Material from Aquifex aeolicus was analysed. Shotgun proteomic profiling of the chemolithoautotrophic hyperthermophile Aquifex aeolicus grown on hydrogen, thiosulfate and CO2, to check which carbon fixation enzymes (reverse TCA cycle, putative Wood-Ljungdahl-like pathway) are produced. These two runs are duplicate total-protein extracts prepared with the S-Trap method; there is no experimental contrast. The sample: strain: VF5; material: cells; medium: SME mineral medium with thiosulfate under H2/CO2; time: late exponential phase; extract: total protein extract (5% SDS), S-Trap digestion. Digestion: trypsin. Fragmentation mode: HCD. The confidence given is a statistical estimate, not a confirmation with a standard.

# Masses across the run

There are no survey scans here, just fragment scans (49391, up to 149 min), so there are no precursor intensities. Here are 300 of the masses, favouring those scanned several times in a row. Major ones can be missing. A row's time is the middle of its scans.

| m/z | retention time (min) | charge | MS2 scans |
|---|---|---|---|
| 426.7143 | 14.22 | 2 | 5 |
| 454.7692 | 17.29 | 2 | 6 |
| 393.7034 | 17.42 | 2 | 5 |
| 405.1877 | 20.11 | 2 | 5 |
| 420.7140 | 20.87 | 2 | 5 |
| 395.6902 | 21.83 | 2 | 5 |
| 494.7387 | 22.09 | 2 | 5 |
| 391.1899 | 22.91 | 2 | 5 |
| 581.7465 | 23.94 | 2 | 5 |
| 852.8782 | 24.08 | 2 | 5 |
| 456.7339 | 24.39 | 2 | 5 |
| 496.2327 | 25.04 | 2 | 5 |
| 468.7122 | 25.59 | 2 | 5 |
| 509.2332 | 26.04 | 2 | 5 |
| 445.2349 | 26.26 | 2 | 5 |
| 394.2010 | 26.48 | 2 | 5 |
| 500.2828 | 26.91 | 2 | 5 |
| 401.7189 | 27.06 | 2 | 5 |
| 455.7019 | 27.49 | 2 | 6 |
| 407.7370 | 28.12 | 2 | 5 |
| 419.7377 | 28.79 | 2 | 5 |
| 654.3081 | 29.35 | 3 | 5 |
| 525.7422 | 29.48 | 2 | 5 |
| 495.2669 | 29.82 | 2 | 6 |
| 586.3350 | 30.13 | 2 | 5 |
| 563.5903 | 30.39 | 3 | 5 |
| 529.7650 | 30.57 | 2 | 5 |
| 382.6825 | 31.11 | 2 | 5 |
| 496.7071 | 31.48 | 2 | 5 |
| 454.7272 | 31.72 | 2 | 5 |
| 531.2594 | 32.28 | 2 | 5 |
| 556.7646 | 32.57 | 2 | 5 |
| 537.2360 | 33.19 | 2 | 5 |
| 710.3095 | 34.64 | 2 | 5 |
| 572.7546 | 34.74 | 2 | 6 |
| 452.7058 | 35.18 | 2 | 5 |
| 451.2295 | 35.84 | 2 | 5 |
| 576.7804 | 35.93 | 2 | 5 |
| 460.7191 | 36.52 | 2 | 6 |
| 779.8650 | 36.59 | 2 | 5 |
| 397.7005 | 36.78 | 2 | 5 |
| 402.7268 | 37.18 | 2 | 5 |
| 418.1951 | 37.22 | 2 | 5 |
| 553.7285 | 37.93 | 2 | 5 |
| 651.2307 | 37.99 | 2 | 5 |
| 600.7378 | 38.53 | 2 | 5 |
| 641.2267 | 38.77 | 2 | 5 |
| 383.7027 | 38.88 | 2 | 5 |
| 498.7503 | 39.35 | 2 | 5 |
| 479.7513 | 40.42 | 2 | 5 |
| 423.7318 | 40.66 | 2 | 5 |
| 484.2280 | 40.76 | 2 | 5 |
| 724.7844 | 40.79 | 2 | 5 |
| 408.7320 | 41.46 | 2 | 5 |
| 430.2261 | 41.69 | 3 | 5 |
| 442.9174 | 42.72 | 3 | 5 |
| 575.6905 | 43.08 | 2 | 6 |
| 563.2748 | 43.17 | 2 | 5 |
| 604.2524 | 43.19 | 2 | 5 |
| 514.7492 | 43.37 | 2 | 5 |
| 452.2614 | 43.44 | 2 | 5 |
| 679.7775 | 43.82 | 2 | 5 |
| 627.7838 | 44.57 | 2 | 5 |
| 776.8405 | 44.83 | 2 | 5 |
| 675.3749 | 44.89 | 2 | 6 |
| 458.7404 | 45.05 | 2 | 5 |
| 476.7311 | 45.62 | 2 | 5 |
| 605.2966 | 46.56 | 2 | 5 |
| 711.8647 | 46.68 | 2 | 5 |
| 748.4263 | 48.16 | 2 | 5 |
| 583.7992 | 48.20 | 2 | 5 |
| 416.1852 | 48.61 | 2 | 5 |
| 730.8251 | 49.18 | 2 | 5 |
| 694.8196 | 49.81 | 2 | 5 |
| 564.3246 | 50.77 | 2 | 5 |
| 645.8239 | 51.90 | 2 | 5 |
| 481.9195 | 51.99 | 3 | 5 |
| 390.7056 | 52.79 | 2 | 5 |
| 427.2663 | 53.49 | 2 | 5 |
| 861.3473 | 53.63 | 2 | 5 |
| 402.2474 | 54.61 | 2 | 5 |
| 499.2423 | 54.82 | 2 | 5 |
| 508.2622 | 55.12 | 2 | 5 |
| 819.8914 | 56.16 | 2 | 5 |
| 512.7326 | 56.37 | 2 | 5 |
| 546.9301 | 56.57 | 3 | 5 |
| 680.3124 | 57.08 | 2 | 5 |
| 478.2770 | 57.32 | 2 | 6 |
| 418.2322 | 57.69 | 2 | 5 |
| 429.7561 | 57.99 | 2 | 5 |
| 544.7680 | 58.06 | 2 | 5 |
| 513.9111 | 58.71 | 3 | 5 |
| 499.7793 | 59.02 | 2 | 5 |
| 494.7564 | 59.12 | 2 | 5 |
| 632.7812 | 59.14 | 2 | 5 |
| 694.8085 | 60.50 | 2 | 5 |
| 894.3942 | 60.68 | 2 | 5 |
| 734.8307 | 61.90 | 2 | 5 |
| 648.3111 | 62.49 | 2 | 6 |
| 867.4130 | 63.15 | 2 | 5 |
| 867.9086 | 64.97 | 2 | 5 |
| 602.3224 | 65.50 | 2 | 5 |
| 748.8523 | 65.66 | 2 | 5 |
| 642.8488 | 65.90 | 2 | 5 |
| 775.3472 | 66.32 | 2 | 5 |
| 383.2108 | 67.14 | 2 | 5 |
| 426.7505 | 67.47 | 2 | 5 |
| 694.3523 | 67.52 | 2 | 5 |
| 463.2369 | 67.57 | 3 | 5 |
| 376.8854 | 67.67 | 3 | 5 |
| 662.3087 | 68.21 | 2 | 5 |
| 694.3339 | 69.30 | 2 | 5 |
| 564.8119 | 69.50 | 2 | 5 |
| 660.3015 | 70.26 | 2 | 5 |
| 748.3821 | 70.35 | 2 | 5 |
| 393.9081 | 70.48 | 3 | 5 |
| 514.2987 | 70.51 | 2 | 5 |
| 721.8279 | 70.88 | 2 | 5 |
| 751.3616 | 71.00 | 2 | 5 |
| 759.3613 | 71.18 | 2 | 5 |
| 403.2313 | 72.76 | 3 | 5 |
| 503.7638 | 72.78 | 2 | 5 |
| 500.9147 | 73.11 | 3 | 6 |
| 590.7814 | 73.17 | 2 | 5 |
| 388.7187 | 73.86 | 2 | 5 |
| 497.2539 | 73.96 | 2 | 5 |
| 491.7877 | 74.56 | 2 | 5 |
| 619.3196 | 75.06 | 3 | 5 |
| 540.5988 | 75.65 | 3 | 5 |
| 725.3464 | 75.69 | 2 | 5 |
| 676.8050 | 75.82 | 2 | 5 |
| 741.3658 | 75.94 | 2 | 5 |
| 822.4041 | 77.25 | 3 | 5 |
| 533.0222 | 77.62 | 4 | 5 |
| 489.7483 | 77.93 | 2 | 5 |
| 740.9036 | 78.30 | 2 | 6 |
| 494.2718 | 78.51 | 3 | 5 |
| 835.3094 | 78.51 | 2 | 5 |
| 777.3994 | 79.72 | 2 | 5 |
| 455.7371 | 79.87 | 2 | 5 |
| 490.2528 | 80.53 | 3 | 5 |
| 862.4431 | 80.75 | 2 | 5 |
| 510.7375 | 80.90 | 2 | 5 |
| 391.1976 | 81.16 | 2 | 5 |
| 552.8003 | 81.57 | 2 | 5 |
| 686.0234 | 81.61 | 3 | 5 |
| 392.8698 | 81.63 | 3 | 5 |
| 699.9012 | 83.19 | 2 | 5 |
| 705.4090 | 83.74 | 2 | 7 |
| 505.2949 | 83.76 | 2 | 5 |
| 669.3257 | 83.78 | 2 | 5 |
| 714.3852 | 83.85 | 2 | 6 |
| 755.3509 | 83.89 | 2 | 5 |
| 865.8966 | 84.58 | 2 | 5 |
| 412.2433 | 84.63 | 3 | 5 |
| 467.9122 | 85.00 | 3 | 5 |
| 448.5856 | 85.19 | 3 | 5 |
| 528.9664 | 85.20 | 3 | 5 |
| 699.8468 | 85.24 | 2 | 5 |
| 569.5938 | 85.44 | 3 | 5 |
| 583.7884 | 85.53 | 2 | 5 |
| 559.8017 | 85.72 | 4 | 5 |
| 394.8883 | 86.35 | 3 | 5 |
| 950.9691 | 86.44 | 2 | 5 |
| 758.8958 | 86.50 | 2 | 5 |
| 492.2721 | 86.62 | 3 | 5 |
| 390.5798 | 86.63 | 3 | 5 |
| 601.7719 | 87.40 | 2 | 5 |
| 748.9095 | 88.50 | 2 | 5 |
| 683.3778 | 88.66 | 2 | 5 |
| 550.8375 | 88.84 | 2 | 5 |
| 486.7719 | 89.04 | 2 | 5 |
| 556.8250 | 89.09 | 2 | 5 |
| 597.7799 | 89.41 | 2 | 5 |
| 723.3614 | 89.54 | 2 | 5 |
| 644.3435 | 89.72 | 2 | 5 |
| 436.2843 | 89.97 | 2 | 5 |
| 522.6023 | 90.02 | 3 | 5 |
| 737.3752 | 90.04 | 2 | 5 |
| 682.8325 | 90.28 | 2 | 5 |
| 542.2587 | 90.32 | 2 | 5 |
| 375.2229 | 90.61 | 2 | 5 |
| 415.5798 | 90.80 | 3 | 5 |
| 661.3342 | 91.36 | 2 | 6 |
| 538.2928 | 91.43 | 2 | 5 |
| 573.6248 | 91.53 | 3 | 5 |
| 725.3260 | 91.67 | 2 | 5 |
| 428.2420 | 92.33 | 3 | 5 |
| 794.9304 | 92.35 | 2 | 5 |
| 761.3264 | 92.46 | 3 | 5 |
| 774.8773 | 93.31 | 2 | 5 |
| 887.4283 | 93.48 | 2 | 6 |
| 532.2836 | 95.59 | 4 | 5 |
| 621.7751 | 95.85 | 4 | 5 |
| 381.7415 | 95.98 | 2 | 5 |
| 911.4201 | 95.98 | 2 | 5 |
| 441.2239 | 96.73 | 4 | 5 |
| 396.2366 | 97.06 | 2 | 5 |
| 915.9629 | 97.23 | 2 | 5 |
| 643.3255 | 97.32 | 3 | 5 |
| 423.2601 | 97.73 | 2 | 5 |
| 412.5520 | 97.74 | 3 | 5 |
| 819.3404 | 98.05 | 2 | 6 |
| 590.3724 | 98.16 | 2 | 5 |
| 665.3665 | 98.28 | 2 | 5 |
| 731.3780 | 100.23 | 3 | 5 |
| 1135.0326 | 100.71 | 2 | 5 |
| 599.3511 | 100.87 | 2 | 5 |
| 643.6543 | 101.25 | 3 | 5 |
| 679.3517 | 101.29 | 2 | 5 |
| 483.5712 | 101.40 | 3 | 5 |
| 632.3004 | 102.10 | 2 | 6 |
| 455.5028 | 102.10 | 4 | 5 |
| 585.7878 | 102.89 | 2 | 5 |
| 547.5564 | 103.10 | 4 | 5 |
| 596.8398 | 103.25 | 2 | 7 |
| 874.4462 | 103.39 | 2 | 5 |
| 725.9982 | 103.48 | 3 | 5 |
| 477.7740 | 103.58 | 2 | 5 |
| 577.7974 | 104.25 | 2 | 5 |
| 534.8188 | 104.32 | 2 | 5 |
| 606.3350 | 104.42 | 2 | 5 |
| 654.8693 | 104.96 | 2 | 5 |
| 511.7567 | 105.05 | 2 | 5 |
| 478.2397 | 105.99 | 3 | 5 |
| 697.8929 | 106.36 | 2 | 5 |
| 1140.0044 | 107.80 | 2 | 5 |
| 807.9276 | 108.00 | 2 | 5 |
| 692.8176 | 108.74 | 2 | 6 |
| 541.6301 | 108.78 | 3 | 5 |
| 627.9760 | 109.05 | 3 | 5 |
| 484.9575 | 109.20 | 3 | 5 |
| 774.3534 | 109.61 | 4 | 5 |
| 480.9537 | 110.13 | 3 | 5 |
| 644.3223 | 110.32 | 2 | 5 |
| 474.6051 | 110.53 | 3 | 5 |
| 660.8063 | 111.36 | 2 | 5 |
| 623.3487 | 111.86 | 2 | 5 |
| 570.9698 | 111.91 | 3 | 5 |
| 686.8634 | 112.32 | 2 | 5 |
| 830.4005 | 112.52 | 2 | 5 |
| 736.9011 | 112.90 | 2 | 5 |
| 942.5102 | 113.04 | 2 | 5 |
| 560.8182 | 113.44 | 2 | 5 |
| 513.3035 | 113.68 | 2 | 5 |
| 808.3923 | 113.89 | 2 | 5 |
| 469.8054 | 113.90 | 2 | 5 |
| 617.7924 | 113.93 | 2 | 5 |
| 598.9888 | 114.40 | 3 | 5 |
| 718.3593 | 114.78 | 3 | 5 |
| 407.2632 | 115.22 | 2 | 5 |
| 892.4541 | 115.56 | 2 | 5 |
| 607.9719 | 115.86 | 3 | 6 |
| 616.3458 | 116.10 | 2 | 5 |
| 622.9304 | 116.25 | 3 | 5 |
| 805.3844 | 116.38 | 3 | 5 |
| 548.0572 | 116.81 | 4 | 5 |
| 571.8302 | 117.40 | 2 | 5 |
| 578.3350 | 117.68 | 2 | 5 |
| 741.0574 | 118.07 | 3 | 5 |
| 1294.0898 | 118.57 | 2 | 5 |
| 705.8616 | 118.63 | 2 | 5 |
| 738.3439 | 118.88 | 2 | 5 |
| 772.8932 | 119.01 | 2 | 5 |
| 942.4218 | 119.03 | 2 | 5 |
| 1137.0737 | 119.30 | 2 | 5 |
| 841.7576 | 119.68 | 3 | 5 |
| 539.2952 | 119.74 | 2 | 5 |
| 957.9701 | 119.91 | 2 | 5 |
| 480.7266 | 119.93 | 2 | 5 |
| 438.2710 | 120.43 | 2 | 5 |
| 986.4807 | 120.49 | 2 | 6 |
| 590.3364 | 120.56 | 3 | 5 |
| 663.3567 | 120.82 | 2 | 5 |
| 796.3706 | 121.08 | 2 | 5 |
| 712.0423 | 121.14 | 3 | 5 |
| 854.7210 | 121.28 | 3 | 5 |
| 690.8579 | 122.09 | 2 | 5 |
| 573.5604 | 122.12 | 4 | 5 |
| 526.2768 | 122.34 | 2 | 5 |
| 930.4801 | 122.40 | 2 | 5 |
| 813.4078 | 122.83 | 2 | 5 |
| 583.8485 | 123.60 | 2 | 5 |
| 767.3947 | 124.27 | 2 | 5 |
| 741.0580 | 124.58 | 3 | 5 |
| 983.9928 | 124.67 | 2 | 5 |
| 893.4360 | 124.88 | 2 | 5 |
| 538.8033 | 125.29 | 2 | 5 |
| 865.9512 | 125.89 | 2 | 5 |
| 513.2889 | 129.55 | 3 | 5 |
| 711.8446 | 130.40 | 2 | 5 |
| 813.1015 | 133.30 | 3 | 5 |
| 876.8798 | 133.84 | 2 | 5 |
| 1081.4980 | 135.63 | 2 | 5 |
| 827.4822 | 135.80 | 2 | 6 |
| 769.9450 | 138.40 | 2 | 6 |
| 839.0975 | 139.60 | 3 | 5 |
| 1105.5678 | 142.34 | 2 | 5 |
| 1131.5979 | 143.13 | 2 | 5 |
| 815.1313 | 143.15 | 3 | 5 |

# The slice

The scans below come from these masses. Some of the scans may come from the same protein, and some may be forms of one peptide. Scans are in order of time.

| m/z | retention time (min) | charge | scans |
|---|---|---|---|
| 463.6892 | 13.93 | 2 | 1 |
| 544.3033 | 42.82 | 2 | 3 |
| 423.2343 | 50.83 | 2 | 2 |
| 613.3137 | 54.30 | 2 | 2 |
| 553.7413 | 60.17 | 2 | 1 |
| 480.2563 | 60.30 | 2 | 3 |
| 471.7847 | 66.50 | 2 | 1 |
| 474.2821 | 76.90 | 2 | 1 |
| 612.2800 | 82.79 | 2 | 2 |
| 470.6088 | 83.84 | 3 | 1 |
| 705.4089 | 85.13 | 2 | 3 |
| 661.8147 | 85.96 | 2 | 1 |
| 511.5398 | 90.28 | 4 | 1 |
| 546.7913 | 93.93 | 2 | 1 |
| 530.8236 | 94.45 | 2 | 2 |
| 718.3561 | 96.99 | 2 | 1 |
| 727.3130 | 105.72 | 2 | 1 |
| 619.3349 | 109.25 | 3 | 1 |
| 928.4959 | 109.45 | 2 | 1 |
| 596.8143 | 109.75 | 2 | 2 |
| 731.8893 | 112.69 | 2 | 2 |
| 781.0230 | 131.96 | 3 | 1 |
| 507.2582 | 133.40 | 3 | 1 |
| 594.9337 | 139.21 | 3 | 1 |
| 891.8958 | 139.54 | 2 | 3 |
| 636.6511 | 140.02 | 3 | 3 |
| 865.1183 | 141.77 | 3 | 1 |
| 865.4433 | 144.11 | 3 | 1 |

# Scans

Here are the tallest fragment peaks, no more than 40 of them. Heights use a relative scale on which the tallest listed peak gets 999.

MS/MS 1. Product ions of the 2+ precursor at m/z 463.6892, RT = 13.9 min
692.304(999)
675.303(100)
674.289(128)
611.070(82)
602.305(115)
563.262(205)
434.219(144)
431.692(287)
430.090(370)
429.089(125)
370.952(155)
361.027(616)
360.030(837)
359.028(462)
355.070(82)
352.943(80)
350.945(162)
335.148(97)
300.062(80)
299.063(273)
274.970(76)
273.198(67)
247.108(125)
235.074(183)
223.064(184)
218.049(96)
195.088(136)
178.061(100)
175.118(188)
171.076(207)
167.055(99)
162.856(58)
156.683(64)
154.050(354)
Fragment ions: 171.076 b2-CH4SO, 175.118 y1, 235.074 b2, 335.148 y2, 431.692 parent-CH4SO++, 434.219 y3, 563.262 y4, 674.289 y5-H2O, 692.304 y5
First choice: SM[+15.9949]EEVC[+57.0215]R (99%)

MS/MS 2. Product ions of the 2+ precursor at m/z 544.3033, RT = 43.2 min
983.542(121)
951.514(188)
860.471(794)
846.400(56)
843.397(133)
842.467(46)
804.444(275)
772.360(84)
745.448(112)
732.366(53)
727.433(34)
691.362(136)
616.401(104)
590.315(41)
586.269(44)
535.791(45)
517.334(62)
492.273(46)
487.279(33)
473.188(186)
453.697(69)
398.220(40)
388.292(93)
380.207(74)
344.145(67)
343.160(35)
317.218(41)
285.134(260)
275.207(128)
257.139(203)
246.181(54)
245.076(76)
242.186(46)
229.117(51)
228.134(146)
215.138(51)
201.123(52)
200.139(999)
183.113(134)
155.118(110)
Fragment ions: 200.139 a2, 201.123 ID-CO internal, 228.134 b2, 229.117 ID internal, 242.186 IK internal, 245.076 DE internal, 275.207 y2, 343.160 b3, 344.145 DEV internal, 388.292 y3, 473.188 DEVE internal, 487.279 y8++, 517.334 y4, 535.791 parent-NH3++, 616.401 y5, 727.433 y6-H2O, 745.448 y6, 842.467 y7-H2O, 860.471 y7
First choice: NIDEVEIKK (99%)
Probably co-isolated: HFITGSEAVK/2 at m/z 544.79, with 246.181 y2, 285.134 b2, 317.218 y3, 398.220 b3, 590.315 y6, 691.362 y7, 772.360 b7, 804.444 y8, 843.397 b8, 951.514 y9

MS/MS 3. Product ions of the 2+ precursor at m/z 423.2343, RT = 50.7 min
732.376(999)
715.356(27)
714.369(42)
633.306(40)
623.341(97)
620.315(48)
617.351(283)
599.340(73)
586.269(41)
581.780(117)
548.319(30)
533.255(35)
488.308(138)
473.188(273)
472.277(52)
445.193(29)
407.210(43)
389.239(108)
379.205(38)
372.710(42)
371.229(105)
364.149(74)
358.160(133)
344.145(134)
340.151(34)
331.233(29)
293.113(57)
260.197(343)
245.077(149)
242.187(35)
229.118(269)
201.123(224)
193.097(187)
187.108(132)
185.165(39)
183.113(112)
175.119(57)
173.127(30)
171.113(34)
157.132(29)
Fragment ions: 201.123 a2, 229.118 b2, 242.187 y2-H2O, 245.077 DE internal, 260.197 y2, 340.151 b3-H2O, 344.145 DEV internal, 358.160 b3, 371.229 y3-H2O, 389.239 y3, 473.188 DEVE internal, 488.308 y4, 586.269 b5, 599.340 y5-H2O, 617.351 y5, 714.369 y6-H2O, 715.356 y6-NH3, 732.376 y6
First choice: IDEVEIK (99%)

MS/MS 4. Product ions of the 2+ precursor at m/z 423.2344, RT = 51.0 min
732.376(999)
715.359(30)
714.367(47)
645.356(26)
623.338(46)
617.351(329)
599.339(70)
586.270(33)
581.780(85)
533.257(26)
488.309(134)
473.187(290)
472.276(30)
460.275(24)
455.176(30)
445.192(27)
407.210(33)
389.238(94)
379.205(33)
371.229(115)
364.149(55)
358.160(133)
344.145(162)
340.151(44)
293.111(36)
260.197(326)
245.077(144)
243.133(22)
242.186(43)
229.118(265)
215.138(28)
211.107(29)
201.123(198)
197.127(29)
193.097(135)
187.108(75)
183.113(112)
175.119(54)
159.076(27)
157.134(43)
Same precursor as scan 3 and at about the same time. Shared peaks include that scan's b2, b3, b5, y2, y3, y4, y5 and y6.
Fragment ions: 201.123 a2, 211.107 b2-H2O, 215.138 EI-CO internal, 229.118 b2, 242.186 y2-H2O, 243.133 EI internal, 245.077 DE internal, 260.197 y2, 340.151 b3-H2O, 344.145 DEV internal, 358.160 b3, 371.229 y3-H2O, 389.238 y3, 473.187 DEVE internal, 488.309 y4, 586.270 b5, 599.339 y5-H2O, 617.351 y5, 714.367 y6-H2O, 732.376 y6
First choice: IDEVEIK (99%)

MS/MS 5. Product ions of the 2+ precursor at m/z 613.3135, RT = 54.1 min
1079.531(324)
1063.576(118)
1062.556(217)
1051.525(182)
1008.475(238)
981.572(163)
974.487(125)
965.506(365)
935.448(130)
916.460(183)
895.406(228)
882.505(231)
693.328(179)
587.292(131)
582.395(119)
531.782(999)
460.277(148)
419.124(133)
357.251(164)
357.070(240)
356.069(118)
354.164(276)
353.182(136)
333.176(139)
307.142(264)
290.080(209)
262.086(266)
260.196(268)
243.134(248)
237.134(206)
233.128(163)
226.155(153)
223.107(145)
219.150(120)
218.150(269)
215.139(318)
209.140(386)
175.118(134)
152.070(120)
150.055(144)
Fragment ions: 218.150 y2, 233.128 a2, 460.277 y4, 531.782 y9++, 965.506 y8, 1008.475 b8, 1062.556 y9
First choice: YPAYRDELAK (99%)

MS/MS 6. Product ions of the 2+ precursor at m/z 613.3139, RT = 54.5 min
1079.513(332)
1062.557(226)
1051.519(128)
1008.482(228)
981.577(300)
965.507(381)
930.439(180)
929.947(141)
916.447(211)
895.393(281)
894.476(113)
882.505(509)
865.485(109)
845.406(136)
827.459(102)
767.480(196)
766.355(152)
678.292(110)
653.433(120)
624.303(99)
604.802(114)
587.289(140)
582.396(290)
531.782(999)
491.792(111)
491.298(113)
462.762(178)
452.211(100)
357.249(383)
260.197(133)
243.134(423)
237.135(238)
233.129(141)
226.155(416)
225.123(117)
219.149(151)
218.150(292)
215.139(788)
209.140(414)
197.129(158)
The same precursor as scan 5 and at about the same time. The peaks in common include that scan's b8, y2, y8, y9 and y9++.
Fragment ions: 218.150 y2, 233.129 a2, 531.782 y9++, 604.802 parent-NH3++, 766.355 b6, 894.476 y7, 895.393 b7, 965.507 y8, 1008.482 b8, 1051.519 a9, 1062.557 y9, 1079.513 b9
First choice: YPAYRDELAK (99%)

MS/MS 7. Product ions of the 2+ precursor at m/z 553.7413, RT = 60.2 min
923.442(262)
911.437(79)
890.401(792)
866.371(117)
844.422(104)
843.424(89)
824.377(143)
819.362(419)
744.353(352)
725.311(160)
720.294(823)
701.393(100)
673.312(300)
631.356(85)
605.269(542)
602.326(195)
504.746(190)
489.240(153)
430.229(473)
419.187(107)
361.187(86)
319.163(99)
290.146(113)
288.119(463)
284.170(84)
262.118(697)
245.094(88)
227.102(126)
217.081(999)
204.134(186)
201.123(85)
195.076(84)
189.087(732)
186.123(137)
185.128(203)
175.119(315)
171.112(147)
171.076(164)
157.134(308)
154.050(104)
Fragment ions: 171.112 AV internal, 175.119 y1, 189.087 a2, 217.081 b2, 288.119 b3, 290.146 y2, 419.187 y3, 605.269 y4, 720.294 y5, 819.362 y6, 890.401 y7
First choice: SEAVDWEDR (99%)

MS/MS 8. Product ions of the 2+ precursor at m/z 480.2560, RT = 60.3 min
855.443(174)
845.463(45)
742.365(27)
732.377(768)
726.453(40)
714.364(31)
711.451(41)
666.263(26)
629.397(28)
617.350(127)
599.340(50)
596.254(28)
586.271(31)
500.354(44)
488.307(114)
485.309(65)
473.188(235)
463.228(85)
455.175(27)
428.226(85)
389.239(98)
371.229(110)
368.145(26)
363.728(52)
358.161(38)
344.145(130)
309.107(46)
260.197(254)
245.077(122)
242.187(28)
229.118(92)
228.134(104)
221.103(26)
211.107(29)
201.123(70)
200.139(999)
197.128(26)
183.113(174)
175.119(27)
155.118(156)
Relative to scan 4, this peptide measures about 114.04 Da heavier. The peaks in common include that scan's y2, y3, y4, y5 and y6.
Fragment ions: 200.139 a2, 201.123 ID-CO internal, 211.107 b2-NH3, 228.134 b2, 229.118 ID internal, 242.187 y2-H2O, 245.077 DE internal, 260.197 y2, 344.145 DEV internal, 358.161 IDE internal, 371.229 y3-H2O, 389.239 y3, 455.175 b4-NH3, 473.188 DEVE internal, 488.307 y4, 599.340 y5-H2O, 617.350 y5, 714.364 y6-H2O, 732.377 y6, 845.463 y7
First choice: NIDEVEIK (99%)

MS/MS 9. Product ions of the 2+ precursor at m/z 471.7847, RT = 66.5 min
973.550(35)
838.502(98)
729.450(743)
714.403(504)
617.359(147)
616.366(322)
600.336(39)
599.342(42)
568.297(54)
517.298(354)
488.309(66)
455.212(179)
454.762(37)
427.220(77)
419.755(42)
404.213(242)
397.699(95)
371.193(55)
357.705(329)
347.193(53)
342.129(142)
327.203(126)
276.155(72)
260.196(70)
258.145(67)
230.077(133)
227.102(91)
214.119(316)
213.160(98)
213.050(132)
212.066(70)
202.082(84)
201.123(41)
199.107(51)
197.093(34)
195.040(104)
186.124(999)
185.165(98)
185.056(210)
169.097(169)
Fragment ions: 185.165 VL-CO internal, 186.124 a2, 197.093 b2-NH3, 213.160 VL internal, 214.119 b2, 258.145 y2-H2O, 276.155 y2, 327.203 b3, 347.193 y3, 371.193 IGAE internal, 404.213 y4, 517.298 y5, 599.342 y6-NH3, 616.366 y6, 729.450 y7
First choice: NVLVIGAEK (99%)

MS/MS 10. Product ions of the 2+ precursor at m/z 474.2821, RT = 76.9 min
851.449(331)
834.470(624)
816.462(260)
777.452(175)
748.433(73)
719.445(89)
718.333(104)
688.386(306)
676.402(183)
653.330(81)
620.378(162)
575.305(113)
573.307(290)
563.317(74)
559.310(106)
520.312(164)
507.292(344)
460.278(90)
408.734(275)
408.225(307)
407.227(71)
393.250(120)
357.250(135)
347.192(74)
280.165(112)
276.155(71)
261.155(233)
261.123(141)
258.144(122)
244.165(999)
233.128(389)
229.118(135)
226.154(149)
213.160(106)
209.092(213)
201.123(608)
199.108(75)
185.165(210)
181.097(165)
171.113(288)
Fragment ions: 171.113 b2, 226.154 y2-H2O, 244.165 y2, 258.144 TGV internal, 357.250 y3, 408.734 y8-H2O++, 520.312 y4, 573.307 b6-H2O, 676.402 y6, 777.452 y7, 816.462 y8-H2O, 834.470 y8
First choice: IGTGVYLPK (99%)

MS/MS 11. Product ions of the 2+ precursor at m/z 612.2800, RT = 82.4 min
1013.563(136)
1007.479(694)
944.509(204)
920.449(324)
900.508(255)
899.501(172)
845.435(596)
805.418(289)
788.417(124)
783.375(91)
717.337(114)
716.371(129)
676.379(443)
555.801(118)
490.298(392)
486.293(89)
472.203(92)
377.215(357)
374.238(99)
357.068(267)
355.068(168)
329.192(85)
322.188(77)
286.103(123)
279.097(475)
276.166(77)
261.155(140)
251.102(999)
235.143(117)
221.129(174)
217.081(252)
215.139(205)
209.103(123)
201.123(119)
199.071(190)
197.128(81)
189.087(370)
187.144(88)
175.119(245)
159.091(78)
Fragment ions: 159.091 immonium W, 175.119 y1, 187.144 IT-CO internal, 189.087 a2, 197.128 IT-H2O internal, 199.071 b2-H2O, 215.139 IT internal, 217.081 b2, 276.166 y2, 286.103 b3-H2O, 377.215 y3, 490.298 y4, 676.379 y5, 805.418 y6, 920.449 y7, 1007.479 y8
First choice: DTSDEWITTR (99%)

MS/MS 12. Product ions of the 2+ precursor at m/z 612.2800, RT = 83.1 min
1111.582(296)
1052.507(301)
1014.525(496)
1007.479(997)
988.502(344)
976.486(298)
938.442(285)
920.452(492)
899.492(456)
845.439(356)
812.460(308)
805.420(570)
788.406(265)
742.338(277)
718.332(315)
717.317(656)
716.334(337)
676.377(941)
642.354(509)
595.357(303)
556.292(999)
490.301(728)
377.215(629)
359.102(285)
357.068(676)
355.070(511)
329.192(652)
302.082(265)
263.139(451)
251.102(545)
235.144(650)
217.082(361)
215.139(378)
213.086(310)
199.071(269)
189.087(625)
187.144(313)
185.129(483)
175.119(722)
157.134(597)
Same precursor as scan 11. Shared peaks include scan 11's b2, y1, y3, y4, y5, y6, y7 and y8.
Fragment ions: 175.119 y1, 189.087 a2, 199.071 b2-H2O, 217.082 b2, 377.215 y3, 490.301 y4, 676.377 y5, 805.420 y6, 920.452 y7, 1007.479 y8
First choice: DTSDEWITTR (99%)

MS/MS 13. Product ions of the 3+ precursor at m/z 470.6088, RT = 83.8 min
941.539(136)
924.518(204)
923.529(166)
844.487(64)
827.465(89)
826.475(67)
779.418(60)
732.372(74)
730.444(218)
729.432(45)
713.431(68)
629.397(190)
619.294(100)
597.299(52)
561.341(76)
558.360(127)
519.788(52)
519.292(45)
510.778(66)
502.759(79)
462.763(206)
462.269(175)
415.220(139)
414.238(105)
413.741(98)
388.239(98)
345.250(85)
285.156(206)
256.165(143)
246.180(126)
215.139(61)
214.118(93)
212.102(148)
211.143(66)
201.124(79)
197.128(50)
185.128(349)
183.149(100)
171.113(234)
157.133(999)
Fragment ions: 157.133 a2, 171.113 AV internal, 185.128 b2, 212.102 NP internal, 214.118 VN internal, 246.180 y2, 256.165 b3, 285.156 AVN internal, 345.250 y3, 413.741 y8-H2O++, 414.238 y8-NH3++, 462.269 y9-H2O++, 462.763 y9-NH3++, 519.292 y10-H2O++, 558.360 y5, 597.299 PNTANV internal, 629.397 y6, 730.444 y7, 826.475 y8-H2O, 827.465 y8-NH3, 844.487 y8, 923.529 y9-H2O, 924.518 y9-NH3, 941.539 y9
First choice: AIAVNPNTANVVVK (99%)

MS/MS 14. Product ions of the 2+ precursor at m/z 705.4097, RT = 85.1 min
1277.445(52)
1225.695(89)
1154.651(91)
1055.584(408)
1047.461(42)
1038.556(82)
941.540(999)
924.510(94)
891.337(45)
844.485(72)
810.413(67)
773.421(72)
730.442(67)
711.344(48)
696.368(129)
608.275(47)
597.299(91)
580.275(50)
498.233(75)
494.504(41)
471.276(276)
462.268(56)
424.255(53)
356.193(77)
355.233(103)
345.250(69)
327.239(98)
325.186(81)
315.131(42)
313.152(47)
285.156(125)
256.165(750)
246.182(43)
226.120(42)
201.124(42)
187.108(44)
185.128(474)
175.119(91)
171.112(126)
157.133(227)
Same neutral mass as scan 13, at another charge. Recurring here: that scan's b2, b3, y2, y3, y7, y8 and y9.
Fragment ions: 157.133 a2, 171.112 AV internal, 185.128 b2, 246.182 y2, 256.165 b3, 285.156 AVN internal, 313.152 PNT internal, 327.239 y3-H2O, 345.250 y3, 355.233 b4, 462.268 y9-H2O++, 471.276 y9++, 498.233 PNTAN internal, 597.299 PNTANV internal, 730.442 y7, 844.485 y8, 924.510 y9-NH3, 941.540 y9, 1038.556 y10-NH3, 1055.584 y10, 1154.651 y11, 1225.695 y12
First choice: AIAVNPNTANVVVK (99%)

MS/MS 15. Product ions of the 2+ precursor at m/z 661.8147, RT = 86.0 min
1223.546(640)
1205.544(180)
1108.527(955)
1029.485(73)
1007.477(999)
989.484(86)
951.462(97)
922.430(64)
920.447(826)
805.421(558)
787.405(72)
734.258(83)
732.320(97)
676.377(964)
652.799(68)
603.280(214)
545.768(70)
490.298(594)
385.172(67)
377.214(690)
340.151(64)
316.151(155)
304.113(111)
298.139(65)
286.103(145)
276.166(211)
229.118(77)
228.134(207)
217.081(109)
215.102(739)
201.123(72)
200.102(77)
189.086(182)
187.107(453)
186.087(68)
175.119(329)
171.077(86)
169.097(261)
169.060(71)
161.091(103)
Relative to scan 11, the neutral mass is about 99.07 Da heavier. Shared peaks include that scan's y1, y2, y3, y4, y5, y6, y7 and y8. Moved by the same mass: that scan's b2 to 316.151 (b3 here).
Fragment ions: 161.091 TS-CO internal, 171.077 TS-H2O internal, 175.119 y1, 187.107 a2, 189.086 TS internal, 215.102 b2, 217.081 DT internal, 276.166 y2, 286.103 DTS-H2O internal, 298.139 b3-H2O, 304.113 DTS internal, 316.151 b3, 377.214 y3, 385.172 b4-H2O, 490.298 y4, 603.280 y10-H2O++, 676.377 y5, 787.405 y6-H2O, 805.421 y6, 920.447 y7, 1007.477 y8, 1108.527 y9, 1205.544 y10-H2O, 1223.546 y10
First choice: VDTSDEWITTR (99%)

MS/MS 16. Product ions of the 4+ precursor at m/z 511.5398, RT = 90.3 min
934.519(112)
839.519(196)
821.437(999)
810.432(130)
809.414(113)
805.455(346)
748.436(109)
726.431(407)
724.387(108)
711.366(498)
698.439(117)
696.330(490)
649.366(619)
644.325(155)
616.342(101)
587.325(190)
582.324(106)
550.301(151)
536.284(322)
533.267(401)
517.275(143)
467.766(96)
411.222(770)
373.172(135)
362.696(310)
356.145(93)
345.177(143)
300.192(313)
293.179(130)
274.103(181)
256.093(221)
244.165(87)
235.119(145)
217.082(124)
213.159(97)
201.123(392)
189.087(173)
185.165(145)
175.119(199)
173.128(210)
Fragment ions: 175.119 y1, 300.192 VSL internal, 356.145 PEE internal, 362.696 y6++, 411.222 y7++, 467.766 y8++, 582.324 b6, 587.325 y5, 711.366 b7, 724.387 y6, 810.432 b8, 821.437 y7, 934.519 y8
First choice: AGVKPEEVSLVIPHQANVR (90%)
Probably co-isolated: DTGVIFVDR/2 at m/z 511.27, with 217.082 b2, 274.103 b3, 373.172 b4, 536.284 y4, 649.366 y5, 748.436 y6, 805.455 y7

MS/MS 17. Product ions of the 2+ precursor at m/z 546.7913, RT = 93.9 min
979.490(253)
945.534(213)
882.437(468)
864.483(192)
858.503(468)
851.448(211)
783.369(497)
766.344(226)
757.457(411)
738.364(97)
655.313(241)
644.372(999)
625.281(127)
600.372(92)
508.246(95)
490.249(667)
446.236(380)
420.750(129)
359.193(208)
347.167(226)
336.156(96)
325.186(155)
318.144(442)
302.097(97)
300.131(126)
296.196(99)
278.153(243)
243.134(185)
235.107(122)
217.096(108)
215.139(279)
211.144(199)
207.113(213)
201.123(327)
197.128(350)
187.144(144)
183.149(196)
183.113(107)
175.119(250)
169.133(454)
Fragment ions: 183.149 a2, 211.144 b2, 278.153 y2, 325.186 PVQ internal, 490.249 y8++, 508.246 y4, 655.313 y5, 766.344 y6-NH3, 783.369 y6, 882.437 y7, 979.490 y8
First choice: LPVQFTEMK (99%)

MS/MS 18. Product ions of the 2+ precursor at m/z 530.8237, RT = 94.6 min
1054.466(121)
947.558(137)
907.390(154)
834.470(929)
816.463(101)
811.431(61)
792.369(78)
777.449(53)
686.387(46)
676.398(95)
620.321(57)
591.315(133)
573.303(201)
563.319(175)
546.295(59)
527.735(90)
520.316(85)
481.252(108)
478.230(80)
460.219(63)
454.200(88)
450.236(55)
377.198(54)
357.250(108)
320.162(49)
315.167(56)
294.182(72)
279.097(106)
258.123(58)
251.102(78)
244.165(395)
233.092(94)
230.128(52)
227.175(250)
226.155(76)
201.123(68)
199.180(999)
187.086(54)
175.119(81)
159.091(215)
Against scan 10, the neutral mass is about 113.08 Da heavier. The peaks in common include that scan's y2, y3, y4, y6, y7 and y8.
Fragment ions: 199.180 a2, 226.155 y2-H2O, 227.175 b2, 244.165 y2, 315.167 GTGV internal, 320.162 GVY internal, 357.250 y3, 520.316 y4, 676.398 y6, 686.387 b7-H2O, 777.449 y7, 816.463 y8-H2O, 834.470 y8, 947.558 y9
First choice: IIGTGVYLPK (99%)

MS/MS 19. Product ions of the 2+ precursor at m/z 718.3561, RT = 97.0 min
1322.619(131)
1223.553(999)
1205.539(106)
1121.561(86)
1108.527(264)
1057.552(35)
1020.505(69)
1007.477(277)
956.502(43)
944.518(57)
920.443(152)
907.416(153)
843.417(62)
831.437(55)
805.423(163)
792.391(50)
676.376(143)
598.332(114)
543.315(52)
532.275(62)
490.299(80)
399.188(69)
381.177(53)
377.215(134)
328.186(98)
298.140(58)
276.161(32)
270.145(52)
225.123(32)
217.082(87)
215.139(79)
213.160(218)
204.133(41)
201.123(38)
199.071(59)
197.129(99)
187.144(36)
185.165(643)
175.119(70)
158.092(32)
Compared with scan 15, this peptide measures about 113.08 Da heavier. The peaks in common include scan 15's y3, y4, y5, y6, y7, y8, y9 and y10. Shifted by that mass: that scan's b2 to 328.186 (b3 here).
Fragment ions: 158.092 y1-NH3, 175.119 y1, 185.165 a2, 187.144 IT-CO internal, 197.129 IT-H2O internal, 199.071 DT-H2O internal, 213.160 b2, 215.139 IT internal, 217.082 DT internal, 328.186 b3, 377.215 y3, 490.299 y4, 676.376 y5, 805.423 y6, 920.443 y7, 1007.477 y8, 1108.527 y9, 1205.539 y10-H2O, 1223.553 y10, 1322.619 y11
First choice: IVDTSDEWITTR (99%)

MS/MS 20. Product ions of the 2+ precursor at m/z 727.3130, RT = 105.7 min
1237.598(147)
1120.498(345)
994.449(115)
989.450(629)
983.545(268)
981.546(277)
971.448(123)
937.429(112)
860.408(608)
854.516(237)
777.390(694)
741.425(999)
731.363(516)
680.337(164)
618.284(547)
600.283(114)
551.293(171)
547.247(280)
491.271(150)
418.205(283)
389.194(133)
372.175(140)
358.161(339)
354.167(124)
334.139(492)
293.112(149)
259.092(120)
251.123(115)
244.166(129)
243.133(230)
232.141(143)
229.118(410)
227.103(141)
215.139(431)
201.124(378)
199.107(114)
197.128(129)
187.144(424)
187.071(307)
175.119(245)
Fragment ions: 175.119 y1, 187.071 b2, 215.139 EI-CO internal, 232.141 y2, 243.133 EI internal, 259.092 EE internal, 334.139 b3, 354.167 EEI-H2O internal, 372.175 EEI internal, 418.205 y4, 547.247 y5, 618.284 y6, 731.363 y7, 860.408 y8, 971.448 y9-H2O, 989.450 y9, 1120.498 y10
First choice: GEFMEEIAEGEGR (90%)

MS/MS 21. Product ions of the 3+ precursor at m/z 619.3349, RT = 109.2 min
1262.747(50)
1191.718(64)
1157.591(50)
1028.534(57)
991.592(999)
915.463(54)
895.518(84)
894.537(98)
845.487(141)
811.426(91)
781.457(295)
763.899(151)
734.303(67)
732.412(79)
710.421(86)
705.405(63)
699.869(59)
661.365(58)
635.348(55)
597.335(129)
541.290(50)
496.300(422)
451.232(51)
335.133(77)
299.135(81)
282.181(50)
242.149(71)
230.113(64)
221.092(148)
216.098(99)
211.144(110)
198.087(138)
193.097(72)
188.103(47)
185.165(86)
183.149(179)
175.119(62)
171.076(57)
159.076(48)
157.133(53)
Fragment ions: 159.076 SA internal, 183.149 IP-CO internal, 188.103 NT-CO internal, 193.097 a2, 198.087 NT-H2O internal, 211.144 IP internal, 216.098 NT internal, 221.092 b2, 230.113 SAA internal, 282.181 PIA internal, 335.133 b3, 451.232 ALHE internal, 496.300 y9++, 597.335 y5, 661.365 PIALHE internal, 710.421 y6, 734.303 b8-H2O, 781.457 y7, 894.537 y8, 991.592 y9, 1191.718 y11, 1262.747 y12
First choice: YGNTSAASIPIALHEAIK (99%)

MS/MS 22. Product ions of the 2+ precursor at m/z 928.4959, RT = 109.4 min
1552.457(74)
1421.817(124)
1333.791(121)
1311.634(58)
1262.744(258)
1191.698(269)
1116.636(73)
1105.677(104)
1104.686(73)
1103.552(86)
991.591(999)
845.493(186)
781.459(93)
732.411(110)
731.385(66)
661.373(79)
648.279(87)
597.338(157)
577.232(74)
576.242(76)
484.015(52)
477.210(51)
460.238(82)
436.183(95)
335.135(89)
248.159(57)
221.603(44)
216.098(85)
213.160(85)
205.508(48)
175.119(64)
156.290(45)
The same neutral mass as scan 21, in a different charge state and at about the same time. Recurring here: scan 21's b3, y5, y7, y9, y11 and y12.
Fragment ions: 216.098 NT internal, 335.135 b3, 436.183 b4, 576.242 b6-H2O, 577.232 b6-NH3, 597.338 y5, 781.459 y7, 991.591 y9, 1104.686 y10, 1191.698 y11, 1262.744 y12, 1333.791 y13
First choice: YGNTSAASIPIALHEAIK (99%)

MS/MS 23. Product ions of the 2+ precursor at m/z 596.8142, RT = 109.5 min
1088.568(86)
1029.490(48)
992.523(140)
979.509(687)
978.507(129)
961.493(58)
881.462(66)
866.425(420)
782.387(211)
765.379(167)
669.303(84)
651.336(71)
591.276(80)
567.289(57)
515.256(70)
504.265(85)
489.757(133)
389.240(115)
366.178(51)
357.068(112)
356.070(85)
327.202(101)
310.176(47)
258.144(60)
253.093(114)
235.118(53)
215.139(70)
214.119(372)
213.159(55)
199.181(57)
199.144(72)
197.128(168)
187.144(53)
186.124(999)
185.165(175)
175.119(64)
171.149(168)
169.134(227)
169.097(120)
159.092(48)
Fragment ions: 185.165 VL-CO internal, 186.124 a2, 187.144 LT-CO internal, 197.128 LT-H2O internal, 213.159 VL internal, 214.119 b2, 215.139 LT internal, 258.144 y2-H2O, 310.176 b3-NH3, 327.202 b3, 389.240 y3, 504.265 y4, 651.336 y5, 765.379 y6, 866.425 y7, 961.493 y8-H2O, 979.509 y8, 1029.490 b9-NH3
First choice: NVLTNFDLEK (99%)

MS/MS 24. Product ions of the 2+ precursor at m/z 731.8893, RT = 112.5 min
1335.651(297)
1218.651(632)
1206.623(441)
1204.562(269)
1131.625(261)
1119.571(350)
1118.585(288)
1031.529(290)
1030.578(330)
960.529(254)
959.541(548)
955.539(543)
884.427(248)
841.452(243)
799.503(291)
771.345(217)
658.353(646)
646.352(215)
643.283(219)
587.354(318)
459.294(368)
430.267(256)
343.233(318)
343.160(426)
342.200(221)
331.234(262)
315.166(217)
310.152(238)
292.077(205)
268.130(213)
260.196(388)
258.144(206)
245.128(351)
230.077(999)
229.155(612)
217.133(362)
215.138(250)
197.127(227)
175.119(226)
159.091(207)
Fragment ions: 217.133 a2, 245.128 b2, 260.196 y2, 459.294 y4, 587.354 y5, 658.353 y12++, 799.503 y7, 959.541 y8, 1030.578 y9, 1131.625 y10, 1218.651 y11
First choice: FPSTAC[+57.0215]LVQAQLK (99%)

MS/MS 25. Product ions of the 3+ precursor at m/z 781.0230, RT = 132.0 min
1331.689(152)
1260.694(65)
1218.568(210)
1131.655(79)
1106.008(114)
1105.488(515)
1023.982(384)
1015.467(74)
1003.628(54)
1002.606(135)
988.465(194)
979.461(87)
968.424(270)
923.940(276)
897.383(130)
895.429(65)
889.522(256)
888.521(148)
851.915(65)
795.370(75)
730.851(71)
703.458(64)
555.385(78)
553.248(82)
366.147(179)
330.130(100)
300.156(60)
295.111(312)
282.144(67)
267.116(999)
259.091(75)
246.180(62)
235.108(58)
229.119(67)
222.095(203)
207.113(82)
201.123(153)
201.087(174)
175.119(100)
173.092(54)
Fragment ions: 173.092 AE-CO internal, 175.119 y1, 201.087 AE internal, 201.123 SL internal, 207.113 YA-CO internal, 235.108 YA internal, 259.091 EE internal, 267.116 a2, 295.111 b2, 366.147 b3, 553.248 y9++, 730.851 y12++, 795.370 y13++, 851.915 y14++, 895.429 y15++, 897.383 y7, 923.940 y16++, 968.424 y8, 979.461 y17-H2O++, 988.465 y17++, 1015.467 y18-NH3++, 1023.982 y18++, 1105.488 y9, 1218.568 y10
First choice: MYAEGSLEELLHADNC[+57.0215]GYIR (99%)

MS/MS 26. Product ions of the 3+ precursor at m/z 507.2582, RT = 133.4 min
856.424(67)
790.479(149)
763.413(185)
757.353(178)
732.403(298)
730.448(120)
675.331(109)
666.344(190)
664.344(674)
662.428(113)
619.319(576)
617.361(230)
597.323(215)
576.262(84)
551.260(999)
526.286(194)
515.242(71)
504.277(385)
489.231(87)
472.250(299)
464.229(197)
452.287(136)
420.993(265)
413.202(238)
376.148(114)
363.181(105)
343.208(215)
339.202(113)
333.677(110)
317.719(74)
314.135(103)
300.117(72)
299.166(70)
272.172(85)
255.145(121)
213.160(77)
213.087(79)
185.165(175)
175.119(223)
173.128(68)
Fragment ions: 175.119 y1, 185.165 VL-CO internal, 213.160 VL internal, 314.135 b3, 363.181 y3, 413.202 b4, 464.229 y4, 489.231 y9-NH3++, 526.286 b5, 551.260 y5, 597.323 b6, 664.344 y6, 757.353 b7, 763.413 y7, 856.424 b8
First choice: PSEVLAC[+57.0215]VLSTMGR (99%)

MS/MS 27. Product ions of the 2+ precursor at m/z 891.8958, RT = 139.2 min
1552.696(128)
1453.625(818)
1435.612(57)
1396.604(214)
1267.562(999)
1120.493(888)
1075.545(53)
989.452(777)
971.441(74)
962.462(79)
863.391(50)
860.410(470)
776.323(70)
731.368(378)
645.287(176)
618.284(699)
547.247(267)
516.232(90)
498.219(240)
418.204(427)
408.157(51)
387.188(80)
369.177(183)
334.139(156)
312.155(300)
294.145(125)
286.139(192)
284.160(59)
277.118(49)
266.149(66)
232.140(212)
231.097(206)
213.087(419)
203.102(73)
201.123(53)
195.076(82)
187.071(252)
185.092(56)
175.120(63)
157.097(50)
Against scan 20, the neutral mass is about 329.17 Da heavier. The peaks in common include that scan's y2, y4, y5, y6, y7, y8, y9 and y10. Shifted by that mass: that scan's b2 to 516.232 (b5 here).
Fragment ions: 157.097 VG internal, 175.120 y1, 187.071 GE internal, 201.123 TV internal, 203.102 a2, 213.087 b2-H2O, 231.097 b2, 232.140 y2, 277.118 EF internal, 286.139 VGE internal, 312.155 b3-H2O, 334.139 GEF internal, 369.177 b4-H2O, 387.188 b4, 408.157 EFM internal, 418.204 y4, 498.219 b5-H2O, 516.232 b5, 547.247 y5, 618.284 y6, 645.287 b6-H2O, 731.368 y7, 776.323 b7-H2O, 860.410 y8, 971.441 y9-H2O, 989.452 y9, 1120.493 y10, 1267.562 y11, 1396.604 y12, 1435.612 y13-H2O, 1453.625 y13, 1552.696 y14
First choice: ETVGEFMEEIAEGEGR (99%)

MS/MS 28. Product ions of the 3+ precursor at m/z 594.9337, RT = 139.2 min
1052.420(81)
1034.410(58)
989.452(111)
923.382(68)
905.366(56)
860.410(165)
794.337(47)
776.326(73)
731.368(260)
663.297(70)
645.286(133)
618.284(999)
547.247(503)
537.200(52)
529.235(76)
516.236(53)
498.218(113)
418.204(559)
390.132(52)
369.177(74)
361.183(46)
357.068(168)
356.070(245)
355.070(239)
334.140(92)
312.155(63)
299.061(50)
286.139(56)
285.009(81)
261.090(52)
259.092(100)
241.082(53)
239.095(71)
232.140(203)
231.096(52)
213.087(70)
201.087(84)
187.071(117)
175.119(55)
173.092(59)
Same neutral mass as scan 27, in a different charge state and at about the same time. Recurring here: scan 27's y1, y2, y4, y5, y6, y7, y8 and y9.
Fragment ions: 173.092 AE-CO internal, 175.119 y1, 187.071 GE internal, 201.087 AE internal, 213.087 b2-H2O, 231.096 b2, 232.140 y2, 241.082 EE-H2O internal, 259.092 EE internal, 261.090 ME internal, 286.139 VGE internal, 312.155 b3-H2O, 334.140 GEF internal, 361.183 y3, 369.177 b4-H2O, 390.132 MEE internal, 418.204 y4, 498.218 b5-H2O, 529.235 y5-H2O, 537.200 EFME internal, 547.247 y5, 618.284 y6, 645.286 b6-H2O, 663.297 b6, 731.368 y7, 776.326 b7-H2O, 794.337 b7, 860.410 y8, 905.366 b8-H2O, 923.382 b8, 989.452 y9, 1034.410 b9-H2O, 1052.420 b9
First choice: ETVGEFMEEIAEGEGR (99%)

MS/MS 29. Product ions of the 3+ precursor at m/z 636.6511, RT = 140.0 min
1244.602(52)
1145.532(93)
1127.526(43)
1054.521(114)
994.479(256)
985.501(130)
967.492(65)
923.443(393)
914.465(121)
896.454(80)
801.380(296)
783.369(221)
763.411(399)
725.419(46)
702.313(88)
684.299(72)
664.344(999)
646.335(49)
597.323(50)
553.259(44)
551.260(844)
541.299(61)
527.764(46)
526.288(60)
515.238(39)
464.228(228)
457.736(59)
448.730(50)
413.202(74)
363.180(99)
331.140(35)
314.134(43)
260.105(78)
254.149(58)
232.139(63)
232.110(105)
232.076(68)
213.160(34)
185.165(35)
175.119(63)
Relative to scan 26, the neutral mass is about 388.18 Da heavier. Shared peaks include scan 26's y1, y3, y4, y5, y6 and y7. Moved by the same mass: scan 26's b3 to 702.313 (b6 here), b4 to 801.380 (b7 here), b5 to 914.465 (b8 here), b6 to 985.501 (b9 here), b7 to 1145.532 (b10 here).
Fragment ions: 175.119 y1, 185.165 VL-CO internal, 213.160 VL internal, 232.076 AC[+57.0215] internal, 232.110 C[+57.0215]V-CO internal, 232.139 y2, 260.105 C[+57.0215]V internal, 314.134 PSE internal, 331.140 AC[+57.0215]V internal, 363.180 y3, 413.202 PSEV internal, 448.730 b8-H2O++, 457.736 b8++, 464.228 y4, 526.288 PSEVL internal, 551.260 y5, 597.323 PSEVLA internal, 646.335 y6-H2O, 664.344 y6, 684.299 b6-H2O, 702.313 b6, 763.411 y7, 783.369 b7-H2O, 801.380 b7, 896.454 b8-H2O, 914.465 b8, 923.443 y8, 967.492 b9-H2O, 985.501 b9, 994.479 y9, 1127.526 b10-H2O, 1145.532 b10, 1244.602 b11
First choice: EMKPSEVLAC[+57.0215]VLSTMGR (99%)

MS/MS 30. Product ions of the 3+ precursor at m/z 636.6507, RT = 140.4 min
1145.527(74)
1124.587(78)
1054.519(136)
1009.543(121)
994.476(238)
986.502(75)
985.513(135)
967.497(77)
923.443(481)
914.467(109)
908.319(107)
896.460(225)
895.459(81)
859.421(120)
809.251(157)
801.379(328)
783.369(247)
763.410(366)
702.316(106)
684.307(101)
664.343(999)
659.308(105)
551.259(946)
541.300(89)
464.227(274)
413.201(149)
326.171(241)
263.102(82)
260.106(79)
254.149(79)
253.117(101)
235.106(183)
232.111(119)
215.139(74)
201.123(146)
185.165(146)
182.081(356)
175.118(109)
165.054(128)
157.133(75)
Same precursor as scan 29 and at about the same time. Recurring here: that scan's b10, y1, y4, y5, y6, y7, y8 and y9.
Fragment ions: 175.118 y1, 201.123 LS internal, 232.111 C[+57.0215]V-CO internal, 235.106 b4-NH3++, 260.106 C[+57.0215]V internal, 413.201 PSEV internal, 464.227 y4, 551.259 y5, 664.343 y6, 684.307 b6-H2O, 702.316 b6, 763.410 y7, 783.369 b7-H2O, 801.379 b7, 896.460 b8-H2O, 914.467 b8, 923.443 y8, 967.497 b9-H2O, 994.476 y9, 1145.527 b10
First choice: EMKPSEVLAC[+57.0215]VLSTMGR (99%)

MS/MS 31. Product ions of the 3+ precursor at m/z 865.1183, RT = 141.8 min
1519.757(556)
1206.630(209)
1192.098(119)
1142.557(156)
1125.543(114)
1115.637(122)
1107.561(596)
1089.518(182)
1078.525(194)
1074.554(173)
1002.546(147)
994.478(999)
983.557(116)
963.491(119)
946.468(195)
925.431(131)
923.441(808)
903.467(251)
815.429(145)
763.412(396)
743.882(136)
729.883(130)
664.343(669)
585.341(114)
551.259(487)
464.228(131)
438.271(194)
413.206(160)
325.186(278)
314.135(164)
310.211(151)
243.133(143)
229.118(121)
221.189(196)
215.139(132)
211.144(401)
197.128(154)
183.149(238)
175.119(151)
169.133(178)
Compared with scan 29, this peptide measures about 685.40 Da heavier. The peaks in common include scan 29's y1, y4, y5, y6, y7, y8 and y9.
Fragment ions: 169.133 PV-CO internal, 175.119 y1, 183.149 a2, 197.128 PV internal, 211.144 b2, 229.118 EV internal, 310.211 b3, 314.135 PSE internal, 325.186 PVQ internal, 438.271 b4, 464.228 y4, 551.259 y5, 585.341 b5, 664.343 y6, 743.882 b13++, 763.412 y7, 815.429 b7, 923.441 y8, 946.468 b8, 994.478 y9, 1074.554 b9, 1078.525 y19++, 1107.561 y10, 1142.557 y20++, 1192.098 y21++, 1206.630 y11, 1519.757 y14
First choice: LPVQFTEMKPSEVLAC[+57.0215]VLSTMGR (90%)

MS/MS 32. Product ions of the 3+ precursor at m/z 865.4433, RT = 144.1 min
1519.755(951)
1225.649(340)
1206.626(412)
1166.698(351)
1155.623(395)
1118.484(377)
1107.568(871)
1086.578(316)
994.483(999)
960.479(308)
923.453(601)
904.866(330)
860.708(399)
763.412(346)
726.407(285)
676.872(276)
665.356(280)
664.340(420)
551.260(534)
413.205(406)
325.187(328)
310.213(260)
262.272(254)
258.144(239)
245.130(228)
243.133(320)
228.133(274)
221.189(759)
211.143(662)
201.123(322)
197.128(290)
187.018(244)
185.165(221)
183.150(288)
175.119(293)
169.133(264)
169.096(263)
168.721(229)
Fragment ions: 169.133 PV-CO internal, 175.119 y1, 183.150 a2, 197.128 PV internal, 201.123 LS internal, 211.143 b2, 228.133 VQ internal, 310.213 b3, 325.187 PVQ internal, 413.205 PSEV internal, 551.260 y5, 664.340 y6, 763.412 y7, 923.453 y8, 994.483 y9, 1107.568 y10, 1206.626 y11, 1519.755 y14
First choice: LPVQFTEMKPSEVLAC[+57.0215]VLSTMGR as its M+1 isotope (98%)

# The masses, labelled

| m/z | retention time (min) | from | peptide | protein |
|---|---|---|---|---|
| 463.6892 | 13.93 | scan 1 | SM[+15.9949]EEVC[+57.0215]R | fabH |
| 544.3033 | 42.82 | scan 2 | NIDEVEIKK | aq_142 |
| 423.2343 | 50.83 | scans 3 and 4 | IDEVEIK | aq_142 |
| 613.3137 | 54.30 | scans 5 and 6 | YPAYRDELAK | aq_142 |
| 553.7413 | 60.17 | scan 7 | SEAVDWEDR | fabH |
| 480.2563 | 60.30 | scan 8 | NIDEVEIK | aq_142 |
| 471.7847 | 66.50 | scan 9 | NVLVIGAEK | fabH |
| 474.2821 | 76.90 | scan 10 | IGTGVYLPK | fabH |
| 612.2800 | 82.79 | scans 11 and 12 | DTSDEWITTR | fabH |
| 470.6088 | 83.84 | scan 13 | AIAVNPNTANVVVK | aq_142 |
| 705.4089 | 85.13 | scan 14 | AIAVNPNTANVVVK | aq_142 |
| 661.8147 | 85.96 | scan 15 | VDTSDEWITTR | fabH |
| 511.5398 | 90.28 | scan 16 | AGVKPEEVSLVIPHQANVR | fabH |
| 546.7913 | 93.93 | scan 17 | LPVQFTEMK | aq_142 |
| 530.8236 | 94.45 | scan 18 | IIGTGVYLPK | fabH |
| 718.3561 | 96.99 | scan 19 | IVDTSDEWITTR | fabH |
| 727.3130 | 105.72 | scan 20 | GEFMEEIAEGEGR | aq_142 |
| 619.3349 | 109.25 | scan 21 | YGNTSAASIPIALHEAIK | fabH |
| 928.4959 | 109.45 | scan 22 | YGNTSAASIPIALHEAIK | fabH |
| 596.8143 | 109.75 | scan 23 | NVLTNFDLEK | fabH |
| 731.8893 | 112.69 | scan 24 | FPSTAC[+57.0215]LVQAQLK | fabH |
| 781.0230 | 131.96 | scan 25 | MYAEGSLEELLHADNC[+57.0215]GYIR | fabH |
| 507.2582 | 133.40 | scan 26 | PSEVLAC[+57.0215]VLSTMGR | aq_142 |
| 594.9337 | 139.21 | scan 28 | ETVGEFMEEIAEGEGR | aq_142 |
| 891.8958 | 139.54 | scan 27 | ETVGEFMEEIAEGEGR | aq_142 |
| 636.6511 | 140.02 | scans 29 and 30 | EMKPSEVLAC[+57.0215]VLSTMGR | aq_142 |
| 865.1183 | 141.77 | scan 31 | LPVQFTEMKPSEVLAC[+57.0215]VLSTMGR | aq_142 |
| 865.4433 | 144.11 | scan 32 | LPVQFTEMKPSEVLAC[+57.0215]VLSTMGR as its M+1 isotope | aq_142 |

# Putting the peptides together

- Scans 1, 7, 9, 10, 11, 12, 15, 16, 18, 19, 21, 22, 23, 24 and 25: 13 peptides of Beta-ketoacyl-[acyl-carrier-protein] synthase III (fabH, O67185). These scans cover residues 5-36, 86-98, 132-140, 142-150, 179-198, 211-217, 223-241 and 264-281 of its 309 residues.
- Scans 2, 3, 4, 5, 6, 8, 13, 14, 17, 20, 26, 27, 28, 29, 30, 31 and 32: 11 peptides of Uncharacterized protein aq_142 (aq_142, O66537). These scans cover residues 30-45, 52-61 and 65-110 of its 146 residues.